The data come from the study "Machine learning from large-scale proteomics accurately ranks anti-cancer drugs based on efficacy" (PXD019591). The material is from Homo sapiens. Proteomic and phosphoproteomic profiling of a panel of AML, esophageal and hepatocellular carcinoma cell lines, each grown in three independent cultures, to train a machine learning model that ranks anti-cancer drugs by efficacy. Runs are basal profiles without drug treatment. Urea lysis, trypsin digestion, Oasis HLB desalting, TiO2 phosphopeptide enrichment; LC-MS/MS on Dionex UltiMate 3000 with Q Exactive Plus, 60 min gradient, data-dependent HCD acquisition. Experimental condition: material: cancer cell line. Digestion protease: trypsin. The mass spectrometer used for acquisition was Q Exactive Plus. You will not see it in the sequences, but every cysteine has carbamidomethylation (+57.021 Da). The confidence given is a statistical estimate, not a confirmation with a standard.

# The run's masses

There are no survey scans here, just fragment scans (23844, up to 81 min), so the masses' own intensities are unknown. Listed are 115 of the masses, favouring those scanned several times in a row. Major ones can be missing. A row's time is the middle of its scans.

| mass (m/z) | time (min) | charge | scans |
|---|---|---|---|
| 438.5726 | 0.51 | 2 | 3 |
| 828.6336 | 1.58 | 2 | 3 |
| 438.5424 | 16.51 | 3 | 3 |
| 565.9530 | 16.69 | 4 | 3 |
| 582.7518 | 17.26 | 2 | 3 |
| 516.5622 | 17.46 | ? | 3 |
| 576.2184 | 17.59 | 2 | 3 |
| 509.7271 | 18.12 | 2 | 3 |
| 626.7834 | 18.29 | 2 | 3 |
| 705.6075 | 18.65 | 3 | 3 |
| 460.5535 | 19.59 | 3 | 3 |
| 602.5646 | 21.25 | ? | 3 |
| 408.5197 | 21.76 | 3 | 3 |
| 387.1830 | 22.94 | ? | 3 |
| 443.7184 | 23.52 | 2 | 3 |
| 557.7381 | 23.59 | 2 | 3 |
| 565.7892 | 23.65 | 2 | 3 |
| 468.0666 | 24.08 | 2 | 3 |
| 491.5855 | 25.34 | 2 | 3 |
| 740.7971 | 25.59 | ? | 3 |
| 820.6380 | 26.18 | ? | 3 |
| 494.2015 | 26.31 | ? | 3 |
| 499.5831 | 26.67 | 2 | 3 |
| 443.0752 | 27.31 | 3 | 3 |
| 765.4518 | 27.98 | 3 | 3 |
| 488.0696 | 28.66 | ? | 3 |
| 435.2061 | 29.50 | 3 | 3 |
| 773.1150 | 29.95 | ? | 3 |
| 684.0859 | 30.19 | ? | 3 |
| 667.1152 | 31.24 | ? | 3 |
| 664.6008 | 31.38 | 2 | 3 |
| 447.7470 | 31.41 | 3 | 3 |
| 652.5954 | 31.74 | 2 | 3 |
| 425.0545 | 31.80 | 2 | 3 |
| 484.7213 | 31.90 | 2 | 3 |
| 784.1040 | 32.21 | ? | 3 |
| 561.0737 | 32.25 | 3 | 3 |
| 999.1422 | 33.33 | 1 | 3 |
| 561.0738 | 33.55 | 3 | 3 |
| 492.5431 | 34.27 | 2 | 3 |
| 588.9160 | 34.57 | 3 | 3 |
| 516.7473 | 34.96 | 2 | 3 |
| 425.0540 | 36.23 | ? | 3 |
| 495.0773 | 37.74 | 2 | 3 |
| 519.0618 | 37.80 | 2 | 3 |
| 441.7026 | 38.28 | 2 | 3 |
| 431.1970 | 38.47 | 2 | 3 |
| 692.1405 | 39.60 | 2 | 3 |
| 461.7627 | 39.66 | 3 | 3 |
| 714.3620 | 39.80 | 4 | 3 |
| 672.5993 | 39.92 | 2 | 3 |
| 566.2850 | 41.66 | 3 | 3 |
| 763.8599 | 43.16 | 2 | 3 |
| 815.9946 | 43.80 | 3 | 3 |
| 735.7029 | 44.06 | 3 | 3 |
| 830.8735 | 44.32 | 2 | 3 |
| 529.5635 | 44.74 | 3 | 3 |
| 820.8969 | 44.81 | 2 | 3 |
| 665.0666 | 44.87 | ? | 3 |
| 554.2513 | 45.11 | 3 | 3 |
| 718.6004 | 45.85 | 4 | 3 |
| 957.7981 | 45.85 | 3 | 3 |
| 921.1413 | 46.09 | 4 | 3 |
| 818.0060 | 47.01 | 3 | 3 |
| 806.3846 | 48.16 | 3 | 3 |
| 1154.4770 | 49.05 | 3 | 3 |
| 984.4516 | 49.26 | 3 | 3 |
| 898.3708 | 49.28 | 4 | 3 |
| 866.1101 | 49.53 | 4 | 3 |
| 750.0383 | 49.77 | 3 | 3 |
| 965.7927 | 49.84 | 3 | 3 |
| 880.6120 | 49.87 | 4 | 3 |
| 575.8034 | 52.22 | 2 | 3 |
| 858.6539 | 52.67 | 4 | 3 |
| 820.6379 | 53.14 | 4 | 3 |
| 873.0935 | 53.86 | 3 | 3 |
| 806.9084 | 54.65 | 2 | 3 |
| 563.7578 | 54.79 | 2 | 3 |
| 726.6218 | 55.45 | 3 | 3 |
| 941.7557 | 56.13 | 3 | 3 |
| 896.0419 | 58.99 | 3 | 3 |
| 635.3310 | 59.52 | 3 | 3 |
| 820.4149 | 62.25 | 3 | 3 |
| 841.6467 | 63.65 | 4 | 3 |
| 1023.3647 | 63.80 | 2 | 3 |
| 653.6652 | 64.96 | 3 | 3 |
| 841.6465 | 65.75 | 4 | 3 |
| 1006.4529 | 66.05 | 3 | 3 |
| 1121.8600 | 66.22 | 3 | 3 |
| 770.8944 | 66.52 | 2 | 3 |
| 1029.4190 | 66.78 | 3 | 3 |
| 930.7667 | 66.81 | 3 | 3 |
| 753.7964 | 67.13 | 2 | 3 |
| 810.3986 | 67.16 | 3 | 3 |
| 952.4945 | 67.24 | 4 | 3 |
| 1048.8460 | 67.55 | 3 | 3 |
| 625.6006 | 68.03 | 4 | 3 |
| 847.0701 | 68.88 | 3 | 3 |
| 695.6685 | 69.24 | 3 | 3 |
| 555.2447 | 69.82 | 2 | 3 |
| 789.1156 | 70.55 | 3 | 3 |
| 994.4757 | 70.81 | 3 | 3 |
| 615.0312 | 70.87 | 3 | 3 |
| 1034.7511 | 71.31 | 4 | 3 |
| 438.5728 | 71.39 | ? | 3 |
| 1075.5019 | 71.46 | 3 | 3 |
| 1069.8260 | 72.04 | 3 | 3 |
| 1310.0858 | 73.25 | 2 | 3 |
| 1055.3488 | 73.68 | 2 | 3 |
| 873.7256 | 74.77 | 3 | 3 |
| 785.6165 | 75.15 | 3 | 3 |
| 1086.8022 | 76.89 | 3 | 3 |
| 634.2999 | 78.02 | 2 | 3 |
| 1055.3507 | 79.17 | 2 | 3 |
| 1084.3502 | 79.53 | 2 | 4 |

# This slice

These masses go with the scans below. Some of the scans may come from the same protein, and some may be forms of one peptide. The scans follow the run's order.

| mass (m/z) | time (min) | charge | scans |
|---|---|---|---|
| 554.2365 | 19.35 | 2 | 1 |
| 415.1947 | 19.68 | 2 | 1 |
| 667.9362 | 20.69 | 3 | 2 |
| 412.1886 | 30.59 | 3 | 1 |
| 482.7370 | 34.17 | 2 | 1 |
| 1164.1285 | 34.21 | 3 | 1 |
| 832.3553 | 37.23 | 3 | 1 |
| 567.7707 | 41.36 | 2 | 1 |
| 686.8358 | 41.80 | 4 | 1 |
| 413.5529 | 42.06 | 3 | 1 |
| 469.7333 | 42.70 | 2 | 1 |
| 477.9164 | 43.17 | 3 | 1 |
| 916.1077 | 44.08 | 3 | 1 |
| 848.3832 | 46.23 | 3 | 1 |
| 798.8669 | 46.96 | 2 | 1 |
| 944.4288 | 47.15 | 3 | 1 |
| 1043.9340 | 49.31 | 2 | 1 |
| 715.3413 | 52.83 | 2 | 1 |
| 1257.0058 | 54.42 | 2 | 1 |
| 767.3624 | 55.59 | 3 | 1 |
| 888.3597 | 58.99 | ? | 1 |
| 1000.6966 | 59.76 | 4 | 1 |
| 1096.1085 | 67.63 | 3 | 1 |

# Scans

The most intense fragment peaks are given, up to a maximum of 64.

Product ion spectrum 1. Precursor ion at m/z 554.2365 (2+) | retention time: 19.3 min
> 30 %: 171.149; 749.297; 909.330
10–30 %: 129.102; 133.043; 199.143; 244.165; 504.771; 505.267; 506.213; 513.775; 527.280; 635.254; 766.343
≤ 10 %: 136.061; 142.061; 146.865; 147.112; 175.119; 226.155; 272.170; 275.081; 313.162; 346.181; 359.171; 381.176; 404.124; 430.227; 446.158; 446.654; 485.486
Assignment: VVCNECGNR (prob. 99%)
Interpreted peaks: 175.119 y1, 346.181 y3, 506.213 y4, 635.254 y5, 749.297 y6, 909.330 y7, 199.143 b2, 359.171 b3, 446.158 y7-H2O++, 446.654 y7-NH3++, 171.149 a2, 275.081 internal CN, 404.124 internal CNE, 133.043 immonium C(cam)

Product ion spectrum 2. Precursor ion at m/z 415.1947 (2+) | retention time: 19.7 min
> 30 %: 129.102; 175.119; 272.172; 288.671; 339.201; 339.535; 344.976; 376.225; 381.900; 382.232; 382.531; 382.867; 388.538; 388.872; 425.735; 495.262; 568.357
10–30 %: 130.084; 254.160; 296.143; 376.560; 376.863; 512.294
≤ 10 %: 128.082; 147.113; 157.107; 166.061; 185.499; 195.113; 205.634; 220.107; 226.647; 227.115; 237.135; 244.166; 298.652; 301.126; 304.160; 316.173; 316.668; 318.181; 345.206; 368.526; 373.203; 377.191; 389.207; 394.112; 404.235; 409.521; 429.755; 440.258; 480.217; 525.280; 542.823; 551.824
Assignment: unknown

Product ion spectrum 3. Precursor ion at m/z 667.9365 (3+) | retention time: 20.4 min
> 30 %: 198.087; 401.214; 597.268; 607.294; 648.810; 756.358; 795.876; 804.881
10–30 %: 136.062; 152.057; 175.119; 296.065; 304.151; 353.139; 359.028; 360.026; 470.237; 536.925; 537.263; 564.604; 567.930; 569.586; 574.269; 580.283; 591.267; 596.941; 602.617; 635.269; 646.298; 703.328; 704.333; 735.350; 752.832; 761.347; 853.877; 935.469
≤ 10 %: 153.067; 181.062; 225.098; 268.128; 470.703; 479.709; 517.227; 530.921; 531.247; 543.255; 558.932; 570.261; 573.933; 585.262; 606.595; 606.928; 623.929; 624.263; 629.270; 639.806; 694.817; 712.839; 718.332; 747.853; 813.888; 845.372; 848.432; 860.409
Assignment: NT[Phospho]PSQHSHSIQHS[Phospho]PER (prob. 99%)
Interpreted peaks: 175.119 y1, 401.214 y3, 353.139 y5++, 517.227 y8++, 629.270 y10++, 853.877 y14++, 569.586 y14+++, 296.065 b2, 470.237 y4-H3PO4, 607.294 y5-H3PO4, 304.151 y5-H3PO4++, 735.350 y6-H3PO4, 848.432 y7-H3PO4, 935.469 y8-H3PO4, 580.283 y10-H3PO4++, 648.810 y11-H3PO4++, 712.839 y12-H3PO4++, 752.832 y12-H2O++, 756.358 y13-H3PO4++, 804.881 y14-H3PO4++, 198.087 b2-H3PO4, 479.709 b9-H3PO4++, 225.098 internal HS

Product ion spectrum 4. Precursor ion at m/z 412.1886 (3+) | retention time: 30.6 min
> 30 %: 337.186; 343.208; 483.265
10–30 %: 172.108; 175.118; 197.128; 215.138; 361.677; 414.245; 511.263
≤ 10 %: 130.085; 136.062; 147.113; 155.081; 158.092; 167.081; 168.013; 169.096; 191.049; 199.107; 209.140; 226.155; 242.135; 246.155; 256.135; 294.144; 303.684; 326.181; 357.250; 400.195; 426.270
Assignment: unknown

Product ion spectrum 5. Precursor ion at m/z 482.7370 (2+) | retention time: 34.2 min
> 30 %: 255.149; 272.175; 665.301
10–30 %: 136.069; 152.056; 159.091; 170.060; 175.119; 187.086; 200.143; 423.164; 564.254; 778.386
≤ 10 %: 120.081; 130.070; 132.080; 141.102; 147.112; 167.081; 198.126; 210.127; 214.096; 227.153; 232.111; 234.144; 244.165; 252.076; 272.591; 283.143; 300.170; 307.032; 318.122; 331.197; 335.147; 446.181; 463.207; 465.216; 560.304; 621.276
Assignment: WITTQCR (prob. 99%)
Interpreted peaks: 175.119 y1, 335.147 y2, 463.207 y3, 564.254 y4, 665.301 y5, 778.386 y6, 300.170 b2, 318.122 y2-NH3, 446.181 y3-NH3, 272.175 a2, 159.091 immonium W

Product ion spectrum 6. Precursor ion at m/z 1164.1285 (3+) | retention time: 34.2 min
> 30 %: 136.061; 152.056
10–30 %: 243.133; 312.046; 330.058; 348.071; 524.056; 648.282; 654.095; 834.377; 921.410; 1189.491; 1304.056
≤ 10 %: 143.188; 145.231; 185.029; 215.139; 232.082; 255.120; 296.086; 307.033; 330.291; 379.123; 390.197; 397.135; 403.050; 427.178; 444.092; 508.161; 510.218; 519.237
Assignment: IES[Phospho]DTEETQDTSVDHNETGNTGESSVEENEK (prob. 55%) / IESDT[Phospho]EETQDTSVDHNETGNTGESSVEENEK (prob. 15%) / IESDTEET[Phospho]QDTSVDHNETGNTGESSVEENEK (prob. 5%)
Interpreted peaks, taking the likeliest candidate: 390.197 y3, 519.237 y4, 648.282 y5, 834.377 y7, 921.410 y8, 1189.491 y22++, 1304.056 y24++, 243.133 b2, 427.178 b4-H3PO4, 215.139 a2

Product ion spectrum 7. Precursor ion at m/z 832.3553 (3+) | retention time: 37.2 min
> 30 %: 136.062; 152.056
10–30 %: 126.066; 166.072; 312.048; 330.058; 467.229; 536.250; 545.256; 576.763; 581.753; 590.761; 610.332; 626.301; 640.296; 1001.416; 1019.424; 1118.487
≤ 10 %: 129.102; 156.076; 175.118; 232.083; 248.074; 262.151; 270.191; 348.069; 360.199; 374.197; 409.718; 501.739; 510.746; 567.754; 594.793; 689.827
Assignment: RLPQDHADSCVVSS[Phospho]DDEELSR (prob. 65%) / RLPQDHADSCVVS[Phospho]SDDEELSR (prob. 25%) / RLPQDHADSCVVSSDDEELS[Phospho]R (prob. 5%)
Interpreted peaks, taking the likeliest candidate: 175.118 y1, 262.151 y2, 270.191 b2, 610.332 b5, 374.197 b6++, 409.718 b7++, 467.229 b8++, 510.746 b9++, 590.761 b10++, 640.296 b11++, 689.827 b12++, 1019.424 y9-H3PO4, 1118.487 y10-H3PO4, 501.739 b9-H2O++, 581.753 b10-H2O++

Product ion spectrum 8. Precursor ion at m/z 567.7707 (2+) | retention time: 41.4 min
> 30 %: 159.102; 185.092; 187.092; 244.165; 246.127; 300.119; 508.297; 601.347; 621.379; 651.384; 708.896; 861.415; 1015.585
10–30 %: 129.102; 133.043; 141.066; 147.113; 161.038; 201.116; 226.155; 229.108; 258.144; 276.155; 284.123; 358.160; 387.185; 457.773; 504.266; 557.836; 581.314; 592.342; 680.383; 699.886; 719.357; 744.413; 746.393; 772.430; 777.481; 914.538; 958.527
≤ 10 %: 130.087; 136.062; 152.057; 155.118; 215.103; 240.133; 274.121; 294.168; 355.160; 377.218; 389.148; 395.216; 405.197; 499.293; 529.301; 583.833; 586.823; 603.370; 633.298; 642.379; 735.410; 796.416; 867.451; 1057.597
Assignment: CIDLEVEEK (prob. 99%)
Interpreted peaks: 147.113 y1, 276.155 y2, 405.197 y3, 504.266 y4, 746.393 y6, 861.415 y7, 274.121 b2, 389.148 b3, 129.102 y1-H2O, 130.087 y1-NH3, 258.144 y2-H2O, 387.185 y3-H2O, 133.043 a1, 246.127 a2, 358.160 internal DLE

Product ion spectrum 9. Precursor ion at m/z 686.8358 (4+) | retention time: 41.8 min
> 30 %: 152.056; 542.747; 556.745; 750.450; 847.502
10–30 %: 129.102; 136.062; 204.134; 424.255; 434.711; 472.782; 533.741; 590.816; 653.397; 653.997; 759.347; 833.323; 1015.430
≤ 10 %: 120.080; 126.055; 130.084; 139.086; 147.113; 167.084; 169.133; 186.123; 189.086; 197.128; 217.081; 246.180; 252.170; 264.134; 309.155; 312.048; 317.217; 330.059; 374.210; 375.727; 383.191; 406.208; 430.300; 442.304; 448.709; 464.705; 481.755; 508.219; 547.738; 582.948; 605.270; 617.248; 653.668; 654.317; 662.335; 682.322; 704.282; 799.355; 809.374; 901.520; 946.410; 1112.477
Assignment: KPVGEVHSQFSTGHANS[Phospho]PCTIIIGK (prob. 75%) / KPVGEVHSQFS[Phospho]TGHANSPCTIIIGK (prob. 10%)
Interpreted peaks, taking the likeliest candidate: 147.113 y1, 204.134 y2, 317.217 y3, 430.300 y4, 901.520 y8, 374.210 b7++, 481.755 b9++, 129.102 y1-H2O, 130.084 y1-NH3, 186.123 y2-H2O, 809.374 y15-H2O++, 662.335 prec-H3PO4++++, 120.080 immonium F

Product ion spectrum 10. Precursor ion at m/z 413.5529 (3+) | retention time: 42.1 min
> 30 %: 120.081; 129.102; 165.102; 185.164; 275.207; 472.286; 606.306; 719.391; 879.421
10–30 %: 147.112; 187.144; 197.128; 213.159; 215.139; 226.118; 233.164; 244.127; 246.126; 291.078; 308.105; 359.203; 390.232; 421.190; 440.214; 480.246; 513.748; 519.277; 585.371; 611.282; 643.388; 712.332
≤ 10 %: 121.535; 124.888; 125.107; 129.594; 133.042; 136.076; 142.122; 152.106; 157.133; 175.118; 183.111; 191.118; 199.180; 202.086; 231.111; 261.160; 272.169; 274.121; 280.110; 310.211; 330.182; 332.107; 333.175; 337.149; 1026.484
Assignment: VLFCLSEDKK (prob. 99%)
Interpreted peaks: 147.112 y1, 275.207 y2, 390.232 y3, 519.277 y4, 606.306 y5, 719.391 y6, 879.421 y7, 440.214 y7++, 1026.484 y8, 513.748 y8++, 213.159 b2, 129.102 y1-H2O, 129.594 y2-NH3++, 185.164 a2, 233.164 internal LF-CO, 244.127 internal DK, 246.126 internal CL-CO, 261.160 internal LF, 274.121 internal CL, 280.110 internal FC-CO, 308.105 internal FC, 332.107 internal SED, 421.190 internal LFC, 120.081 immonium F, 133.042 immonium C(cam)

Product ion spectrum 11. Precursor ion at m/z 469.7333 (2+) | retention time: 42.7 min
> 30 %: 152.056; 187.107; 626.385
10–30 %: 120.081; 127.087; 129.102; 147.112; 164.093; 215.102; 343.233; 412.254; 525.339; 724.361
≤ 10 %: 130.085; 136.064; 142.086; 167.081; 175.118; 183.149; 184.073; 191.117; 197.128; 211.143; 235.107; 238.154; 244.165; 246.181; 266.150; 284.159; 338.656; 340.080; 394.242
Assignment: DVTLS[Phospho]PVK (prob. 98%)
Interpreted peaks: 147.112 y1, 246.181 y2, 343.233 y3, 724.361 y6, 215.102 b2, 129.102 y1-H2O, 130.085 y1-NH3, 412.254 y4-H3PO4, 525.339 y5-H3PO4, 626.385 y6-H3PO4, 187.107 a2, 197.128 internal PV

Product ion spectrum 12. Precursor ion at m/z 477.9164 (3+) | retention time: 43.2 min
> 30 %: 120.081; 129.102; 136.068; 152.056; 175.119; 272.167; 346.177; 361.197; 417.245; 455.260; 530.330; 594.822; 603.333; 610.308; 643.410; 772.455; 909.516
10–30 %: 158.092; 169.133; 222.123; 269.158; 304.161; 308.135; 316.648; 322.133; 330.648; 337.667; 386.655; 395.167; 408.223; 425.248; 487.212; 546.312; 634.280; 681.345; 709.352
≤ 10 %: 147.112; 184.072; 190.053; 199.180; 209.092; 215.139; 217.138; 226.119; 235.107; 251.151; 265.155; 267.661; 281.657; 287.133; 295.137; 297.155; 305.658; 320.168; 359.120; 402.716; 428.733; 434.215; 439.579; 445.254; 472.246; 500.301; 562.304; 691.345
Assignment: KNS[Phospho]IHELLLER (prob. 99%)
Interpreted peaks: 175.119 y1, 304.161 y2, 417.245 y3, 530.330 y4, 643.410 y5, 772.455 y6, 909.516 y7, 455.260 y7++, 330.648 b5++, 395.167 b6++, 158.092 y1-NH3, 287.133 y2-NH3, 546.312 y9-H3PO4++, 603.333 y10-H3PO4++, 226.119 b2-NH3, 425.248 b4-H3PO4, 562.304 b5-H3PO4, 281.657 b5-H3PO4++, 322.133 b5-NH3++, 691.345 b6-H3PO4, 346.177 b6-H3PO4++, 386.655 b6-NH3++, 445.254 prec-H3PO4+++, 251.151 internal IH

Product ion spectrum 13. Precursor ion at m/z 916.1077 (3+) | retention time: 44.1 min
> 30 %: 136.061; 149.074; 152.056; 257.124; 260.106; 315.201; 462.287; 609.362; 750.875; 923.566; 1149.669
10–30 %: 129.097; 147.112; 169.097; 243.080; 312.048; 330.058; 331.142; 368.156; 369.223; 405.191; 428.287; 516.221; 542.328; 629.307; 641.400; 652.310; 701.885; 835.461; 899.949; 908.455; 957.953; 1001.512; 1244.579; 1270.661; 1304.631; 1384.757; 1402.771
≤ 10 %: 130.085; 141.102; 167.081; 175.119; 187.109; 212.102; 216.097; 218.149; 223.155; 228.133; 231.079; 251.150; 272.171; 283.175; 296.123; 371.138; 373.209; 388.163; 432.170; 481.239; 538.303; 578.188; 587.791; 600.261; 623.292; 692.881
Assignment: MQAGQISVQSSEPSS[Phospho]PEPGKVNIPAK (prob. 75%) / MQAGQISVQSSEPS[Phospho]SPEPGKVNIPAK (prob. 20%)
Interpreted peaks, taking the likeliest candidate: 147.112 y1, 218.149 y2, 315.201 y3, 428.287 y4, 542.328 y5, 641.400 y6, 923.566 y9, 462.287 y9++, 1149.669 y11, 750.875 y14++, 260.106 b2, 331.142 b3, 388.163 b4, 516.221 b5, 629.307 b6, 130.085 y1-NH3, 1402.771 y14-H3PO4, 701.885 y14-H3PO4++, 243.080 b2-NH3, 371.138 b4-NH3, 141.102 internal PA-CO, 169.097 internal PA, 187.109 internal SV, 216.097 internal QS, 228.133 internal VQ, 257.124 internal QAG, 283.175 internal PGK, 432.170 internal QSSE, 578.188 internal PSS[Phospho]PE

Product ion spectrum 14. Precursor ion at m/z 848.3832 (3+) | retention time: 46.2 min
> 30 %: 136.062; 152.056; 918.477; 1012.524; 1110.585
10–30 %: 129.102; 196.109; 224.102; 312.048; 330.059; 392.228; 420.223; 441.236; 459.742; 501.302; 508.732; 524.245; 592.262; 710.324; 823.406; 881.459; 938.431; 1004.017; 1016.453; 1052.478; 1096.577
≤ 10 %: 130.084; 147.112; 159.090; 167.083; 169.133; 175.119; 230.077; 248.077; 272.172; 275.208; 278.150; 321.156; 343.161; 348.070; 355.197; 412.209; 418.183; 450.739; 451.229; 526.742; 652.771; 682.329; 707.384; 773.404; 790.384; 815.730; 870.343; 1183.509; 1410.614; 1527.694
Assignment: HGTDLWIDNMSSAVPNHS[Phospho]PEKK (prob. 99%)
Interpreted peaks: 147.112 y1, 275.208 y2, 501.302 y4, 1016.453 y8, 508.732 y8++, 524.245 b5, 710.324 b6, 823.406 b7, 412.209 b7++, 938.431 b8, 1052.478 b9, 526.742 b9++, 1183.509 b10, 592.262 b10++, 1527.694 b14, 129.102 y1-H2O, 130.084 y1-NH3, 707.384 y6-H3PO4, 918.477 y8-H3PO4, 459.742 y8-H3PO4++, 1410.614 b13-H2O, 682.329 a6, 815.730 prec-H3PO4+++, 343.161 internal IDN, 355.197 internal PEK, 159.090 immonium W

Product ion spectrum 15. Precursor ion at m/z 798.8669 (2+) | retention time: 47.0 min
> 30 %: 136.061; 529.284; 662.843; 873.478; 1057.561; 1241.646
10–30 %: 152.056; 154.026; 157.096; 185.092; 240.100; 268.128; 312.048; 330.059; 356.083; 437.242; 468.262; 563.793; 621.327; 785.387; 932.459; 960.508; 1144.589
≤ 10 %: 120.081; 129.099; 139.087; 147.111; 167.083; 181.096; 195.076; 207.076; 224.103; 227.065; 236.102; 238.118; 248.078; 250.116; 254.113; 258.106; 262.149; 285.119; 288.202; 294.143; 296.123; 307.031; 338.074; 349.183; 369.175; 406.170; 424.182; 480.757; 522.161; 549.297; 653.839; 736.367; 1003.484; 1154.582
Assignment: SST[Phospho]PSPSPLNLSSSR (prob. 85%) / S[Phospho]STPSPSPLNLSSSR (prob. 10%)
Interpreted peaks, taking the likeliest candidate: 262.149 y2, 349.183 y3, 549.297 y5, 873.478 y8, 437.242 y8++, 960.508 y9, 480.757 y9++, 1057.561 y10, 529.284 y10++, 1144.589 y11, 1241.646 y12, 621.327 y12++, 356.083 b3, 563.793 y11-H2O++, 662.843 y13-H3PO4++, 258.106 b3-H3PO4, 338.074 b3-H2O, 522.161 b5-H2O, 157.096 internal PS-CO, 167.083 internal PS-H2O, 185.092 internal PS, 369.175 internal PSPS

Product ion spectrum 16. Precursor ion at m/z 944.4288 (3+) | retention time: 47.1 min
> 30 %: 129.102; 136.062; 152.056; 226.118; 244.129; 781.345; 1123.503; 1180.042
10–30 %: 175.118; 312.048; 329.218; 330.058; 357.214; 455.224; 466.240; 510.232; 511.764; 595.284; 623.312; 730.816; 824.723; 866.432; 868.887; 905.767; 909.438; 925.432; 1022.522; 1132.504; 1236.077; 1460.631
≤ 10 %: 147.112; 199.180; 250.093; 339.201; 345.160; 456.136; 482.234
Assignment: GSVILDSGHLSTASSS[Phospho]DDLKGEEGSFR (prob. 25%) / GSVILDSGHLSTAS[Phospho]SSDDLKGEEGSFR (prob. 20%) / GSVILDSGHLSTASS[Phospho]SDDLKGEEGSFR (prob. 20%) / GSVILDSGHLS[Phospho]TASSSDDLKGEEGSFR (prob. 15%)
Interpreted peaks, taking the likeliest candidate: 175.118 y1, 466.240 y4, 595.284 y5, 781.345 y7, 909.438 y8, 455.224 y8++, 1022.522 y9, 511.764 y9++, 244.129 b3, 357.214 b4, 866.432 b9, 1132.504 y22-H3PO4++, 226.118 b3-H2O, 339.201 b4-H2O, 329.218 a4

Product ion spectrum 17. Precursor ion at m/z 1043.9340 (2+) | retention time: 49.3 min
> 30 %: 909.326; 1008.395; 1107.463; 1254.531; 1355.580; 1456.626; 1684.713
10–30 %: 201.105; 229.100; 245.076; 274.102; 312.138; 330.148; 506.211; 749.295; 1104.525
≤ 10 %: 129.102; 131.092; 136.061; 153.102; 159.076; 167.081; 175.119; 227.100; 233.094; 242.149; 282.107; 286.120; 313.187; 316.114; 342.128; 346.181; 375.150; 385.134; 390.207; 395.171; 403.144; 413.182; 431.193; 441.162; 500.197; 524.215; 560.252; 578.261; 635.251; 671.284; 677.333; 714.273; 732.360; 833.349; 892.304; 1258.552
Against scan 1, the neutral mass is about 979.39 Da heavier. Shared peaks include that scan's y1, y3, y4, y5, y6 and y7.
Assignment: SADEPMTTFVVCNECGNR (prob. 99%)
Interpreted peaks: 175.119 y1, 346.181 y3, 506.211 y4, 635.251 y5, 749.295 y6, 909.326 y7, 1008.395 y8, 1107.463 y9, 1254.531 y10, 1355.580 y11, 1456.626 y12, 1684.713 y14, 159.076 b2, 274.102 b3, 403.144 b4, 500.197 b5, 892.304 y7-NH3, 385.134 b4-H2O, 714.273 b7-H2O, 375.150 a4, 201.105 internal PM-CO, 227.100 internal EP, 229.100 internal PM, 233.094 internal MT, 245.076 internal DE, 312.138 internal PMT-H2O, 316.114 internal ADE, 330.148 internal PMT, 342.128 internal DEP, 431.193 internal PMTT, 578.261 internal PMTTF, 677.333 internal PMTTFV

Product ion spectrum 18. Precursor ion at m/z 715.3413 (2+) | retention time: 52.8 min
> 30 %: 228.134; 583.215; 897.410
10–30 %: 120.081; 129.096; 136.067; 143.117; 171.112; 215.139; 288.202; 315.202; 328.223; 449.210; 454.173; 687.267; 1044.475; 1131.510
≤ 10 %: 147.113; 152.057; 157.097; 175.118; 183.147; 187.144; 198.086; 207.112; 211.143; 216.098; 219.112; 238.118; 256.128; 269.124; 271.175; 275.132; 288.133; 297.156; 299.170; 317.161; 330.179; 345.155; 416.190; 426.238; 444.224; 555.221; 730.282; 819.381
Assignment: AVGASFPLY[Phospho]EPAK (prob. 99%)
Interpreted peaks: 147.113 y1, 315.202 y3, 687.267 y5, 897.410 y7, 449.210 y7++, 1044.475 y8, 1131.510 y9, 171.112 b2, 228.134 b3, 299.170 b4, 426.238 y4-H2O, 143.117 a2, 271.175 a4, 157.097 internal VG, 183.147 internal PL-CO, 198.086 internal GAS-H2O, 211.143 internal PL, 216.098 internal GAS, 454.173 internal PLY[Phospho], 583.215 internal PLY[Phospho]E, 120.081 immonium F

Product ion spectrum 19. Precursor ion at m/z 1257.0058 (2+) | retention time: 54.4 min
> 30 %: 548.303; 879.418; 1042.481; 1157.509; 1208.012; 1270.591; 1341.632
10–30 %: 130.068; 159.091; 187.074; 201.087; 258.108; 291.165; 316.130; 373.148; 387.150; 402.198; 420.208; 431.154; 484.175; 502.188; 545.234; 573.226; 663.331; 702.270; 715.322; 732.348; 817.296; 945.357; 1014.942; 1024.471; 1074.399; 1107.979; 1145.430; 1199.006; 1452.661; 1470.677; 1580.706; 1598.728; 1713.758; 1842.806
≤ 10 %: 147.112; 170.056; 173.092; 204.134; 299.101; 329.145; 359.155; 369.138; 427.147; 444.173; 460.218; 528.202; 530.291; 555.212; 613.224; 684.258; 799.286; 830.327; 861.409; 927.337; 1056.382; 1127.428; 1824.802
Assignment: AEGEWEDQEALDYFS[Phospho]DKESGK (prob. 99%)
Interpreted peaks: 147.112 y1, 204.134 y2, 291.165 y3, 420.208 y4, 548.303 y5, 663.331 y6, 830.327 y7, 201.087 b2, 258.108 b3, 387.150 b4, 573.226 b5, 702.270 b6, 817.296 b7, 945.357 b8, 1074.399 b9, 1145.430 b10, 402.198 y4-H2O, 530.291 y5-H2O, 732.348 y7-H3PO4, 879.418 y8-H3PO4, 1042.481 y9-H3PO4, 1157.509 y10-H3PO4, 1270.591 y11-H3PO4, 1341.632 y12-H3PO4, 1470.677 y13-H3PO4, 1598.728 y14-H3PO4, 1713.758 y15-H3PO4, 1842.806 y16-H3PO4, 1014.942 y17-H3PO4++, 1107.979 y19-H3PO4++, 369.138 b4-H2O, 684.258 b6-H2O, 799.286 b7-H2O, 927.337 b8-H2O, 1056.382 b9-H2O, 1127.428 b10-H2O, 173.092 a2, 359.155 a4, 545.234 a5, 1208.012 prec-H3PO4++, 316.130 internal EW, 329.145 internal QEA, 373.148 internal GEW, 431.154 internal WED, 444.173 internal DQEA, 159.091 immonium W

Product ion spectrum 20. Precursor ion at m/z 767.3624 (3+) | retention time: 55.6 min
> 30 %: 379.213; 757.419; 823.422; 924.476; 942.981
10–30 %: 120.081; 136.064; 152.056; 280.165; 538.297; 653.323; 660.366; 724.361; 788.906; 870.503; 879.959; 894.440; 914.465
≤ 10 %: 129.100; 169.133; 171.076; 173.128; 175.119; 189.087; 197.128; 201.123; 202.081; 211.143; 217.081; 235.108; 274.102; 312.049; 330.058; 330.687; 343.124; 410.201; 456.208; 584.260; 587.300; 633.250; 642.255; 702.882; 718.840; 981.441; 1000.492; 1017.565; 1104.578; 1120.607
Assignment: S[Phospho]QSFSHSIQNSFLPPSSITR (prob. 55%) / SQS[Phospho]FSHSIQNSFLPPSSITR (prob. 10%) / SQSFSHS[Phospho]IQNSFLPPSSITR (prob. 10%) / SQSFSHSIQNS[Phospho]FLPPSSITR (prob. 10%)
Interpreted peaks, taking the likeliest candidate: 175.119 y1, 660.366 y6, 330.687 y6++, 757.419 y7, 379.213 y7++, 870.503 y8, 1017.565 y9, 642.255 b11++, 633.250 b11-H2O++, 120.081 immonium F

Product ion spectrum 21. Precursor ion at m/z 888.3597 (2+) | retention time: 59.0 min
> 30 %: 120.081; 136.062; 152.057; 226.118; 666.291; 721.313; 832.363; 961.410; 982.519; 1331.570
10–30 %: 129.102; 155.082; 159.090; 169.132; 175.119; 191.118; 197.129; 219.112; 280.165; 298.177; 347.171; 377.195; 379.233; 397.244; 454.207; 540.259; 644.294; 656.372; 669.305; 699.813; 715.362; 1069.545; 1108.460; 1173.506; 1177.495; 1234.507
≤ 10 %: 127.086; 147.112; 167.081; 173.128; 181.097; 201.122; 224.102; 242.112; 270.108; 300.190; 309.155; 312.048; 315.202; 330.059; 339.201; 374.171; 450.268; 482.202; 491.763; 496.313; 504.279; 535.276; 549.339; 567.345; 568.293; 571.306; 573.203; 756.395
Assignment: FAQPGS[Phospho]FEYEYAMR (prob. 99%)
Interpreted peaks: 175.119 y1, 377.195 y3, 540.259 y4, 669.305 y5, 832.363 y6, 961.410 y7, 219.112 b2, 347.171 b3, 1177.495 y9-H3PO4, 1234.507 y10-H3PO4, 1331.570 y11-H3PO4, 666.291 y11-H3PO4++, 191.118 a2, 127.086 internal PG-CO, 155.082 internal PG, 226.118 internal QP, 120.081 immonium F

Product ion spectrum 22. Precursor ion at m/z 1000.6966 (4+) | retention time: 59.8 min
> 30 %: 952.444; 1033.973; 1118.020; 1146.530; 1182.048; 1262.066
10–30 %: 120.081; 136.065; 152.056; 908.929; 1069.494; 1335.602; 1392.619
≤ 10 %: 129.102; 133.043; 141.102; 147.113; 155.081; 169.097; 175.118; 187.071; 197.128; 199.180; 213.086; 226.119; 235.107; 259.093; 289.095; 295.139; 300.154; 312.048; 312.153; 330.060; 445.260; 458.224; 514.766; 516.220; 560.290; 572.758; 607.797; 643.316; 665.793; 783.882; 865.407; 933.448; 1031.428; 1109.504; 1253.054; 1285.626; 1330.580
Assignment: LLQHS[Phospho]SNGNLADFCAGPAYSSYSTLTGSLTMDDNRR (prob. 45%) / LLQHSS[Phospho]NGNLADFCAGPAYSSYSTLTGSLTMDDNRR (prob. 45%)
Interpreted peaks, taking the likeliest candidate: 175.118 y1, 445.260 y3, 560.290 y4, 783.882 y14++, 865.407 y15++, 908.929 y16++, 952.444 y17++, 1033.973 y18++, 1069.494 y19++, 1118.020 y20++, 1146.530 y21++, 1182.048 y22++, 1262.066 y23++, 1335.602 y24++, 1031.428 b9, 516.220 b9++, 572.758 b10++, 1330.580 b12, 665.793 b12++, 1109.504 y20-NH3++, 1253.054 y23-H2O++, 933.448 b9-H3PO4, 199.180 a2, 141.102 internal PA-CO, 155.081 internal GP, 169.097 internal PA, 187.071 internal AD, 226.119 internal AGP, 235.107 internal AY, 289.095 internal CAG, 300.154 internal LAD, 120.081 immonium F, 133.043 immonium C(cam)

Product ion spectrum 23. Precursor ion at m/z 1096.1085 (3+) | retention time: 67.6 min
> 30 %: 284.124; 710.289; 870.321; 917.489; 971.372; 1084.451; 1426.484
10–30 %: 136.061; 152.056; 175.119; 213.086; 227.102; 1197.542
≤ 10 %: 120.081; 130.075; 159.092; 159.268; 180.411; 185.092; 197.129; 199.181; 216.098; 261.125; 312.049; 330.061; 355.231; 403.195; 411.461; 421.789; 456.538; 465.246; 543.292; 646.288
Assignment: [Gln->pyro-Glu]-QGT[Phospho]PEASGHDENGTPDAFSQLLTCPYCDR (prob. 20%) / [Gln->pyro-Glu]-QGTPEASGHDENGT[Phospho]PDAFSQLLTCPYCDR (prob. 15%) / [Gln->pyro-Glu]-QGTPEASGHDENGTPDAFS[Phospho]QLLTCPYCDR (prob. 10%) / [Gln->pyro-Glu]-QGTPEAS[Phospho]GHDENGTPDAFSQLLTCPYCDR (prob. 10%)
Interpreted peaks, taking the likeliest candidate: 175.119 y1, 710.289 y5, 870.321 y6, 971.372 y7, 1084.451 y8, 1197.542 y9, 1426.484 b14-H2O, 185.092 internal PD-CO, 213.086 internal PD, 216.098 internal SQ, 227.102 internal PE, 261.125 internal PY, 284.124 internal PDA, 355.231 internal QLL, 120.081 immonium F

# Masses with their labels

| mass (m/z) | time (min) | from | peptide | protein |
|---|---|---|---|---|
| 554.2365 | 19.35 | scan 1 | VVCNECGNR | TCEA1 (or a close relative) |
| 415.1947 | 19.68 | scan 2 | not assigned | - |
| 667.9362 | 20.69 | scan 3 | NT[Phospho]PSQHSHSIQHS[Phospho]PER | BCLAF1 |
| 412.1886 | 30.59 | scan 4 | not assigned | - |
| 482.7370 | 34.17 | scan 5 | WITTQCR | TAGLN2 |
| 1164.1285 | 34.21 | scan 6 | IES[Phospho]DTEETQDTSVDHNETGNTGESSVEENEK (uncertain) | ATAD2, if the peptide is right |
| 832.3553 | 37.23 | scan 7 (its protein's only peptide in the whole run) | RLPQDHADSCVVSS[Phospho]DDEELSR (site uncertain) | RNF4 (rests on one peptide) |
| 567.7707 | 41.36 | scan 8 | CIDLEVEEK | CDC37 |
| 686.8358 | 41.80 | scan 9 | KPVGEVHSQFSTGHANS[Phospho]PCTIIIGK (site uncertain) | MKI67 |
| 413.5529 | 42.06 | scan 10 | VLFCLSEDKK | CFL1 |
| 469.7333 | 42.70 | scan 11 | DVTLS[Phospho]PVK | BOD1L1 |
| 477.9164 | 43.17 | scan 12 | KNS[Phospho]IHELLLER | SSH2 |
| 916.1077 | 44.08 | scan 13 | MQAGQISVQSSEPSS[Phospho]PEPGKVNIPAK (site uncertain) | ZEB1 |
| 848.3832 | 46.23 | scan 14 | HGTDLWIDNMSSAVPNHS[Phospho]PEKK | ARFGAP2 |
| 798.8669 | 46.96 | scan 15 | SST[Phospho]PSPSPLNLSSSR (site uncertain) | ZEB1 |
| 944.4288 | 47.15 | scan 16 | GSVILDSGHLSTASSS[Phospho]DDLKGEEGSFR (only a guess) | MYO18A, if the peptide is right |
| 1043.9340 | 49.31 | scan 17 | SADEPMTTFVVCNECGNR | TCEA1 |
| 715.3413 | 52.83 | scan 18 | AVGASFPLY[Phospho]EPAK | MKI67 |
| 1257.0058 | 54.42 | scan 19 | AEGEWEDQEALDYFS[Phospho]DKESGK | BCLAF1 |
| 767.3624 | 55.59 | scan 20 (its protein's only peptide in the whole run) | S[Phospho]QSFSHSIQNSFLPPSSITR (site uncertain) | CCSER2 (rests on one peptide) |
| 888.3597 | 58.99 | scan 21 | FAQPGS[Phospho]FEYEYAMR | NONO |
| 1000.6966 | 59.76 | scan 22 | LLQHS[Phospho]SNGNLADFCAGPAYSSYSTLTGSLTMDDNRR (site uncertain) | CYTIP |
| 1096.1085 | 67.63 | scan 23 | [Gln->pyro-Glu]-QGT[Phospho]PEASGHDENGTPDAFSQLLTCPYCDR (only a guess) | ZEB1, if the peptide is right |

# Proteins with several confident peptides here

- Scans 1 and 17: 2 peptides of Transcription elongation factor A protein 1 (TCEA1, P23193). These scans cover residues 280-297 of its 301 residues. 1 of the peptides could also come from a close relative.
- Scans 3 and 19: 2 peptides of Bcl-2-associated transcription factor 1 (BCLAF1, Q9NYF8). These scans cover residues 256-271 and 371-391 of its 920 residues.
- Scans 9 and 18: 2 peptides of Proliferation marker protein Ki-67 (MKI67, P46013). These scans cover residues 332-344 and 697-721 of its 3256 residues.
- Scans 13 and 15: 2 peptides of Zinc finger E-box-binding homeobox 1 (ZEB1, P37275). These scans cover residues 632-657 and 700-714 of its 1124 residues. Scan 23 may belong here too.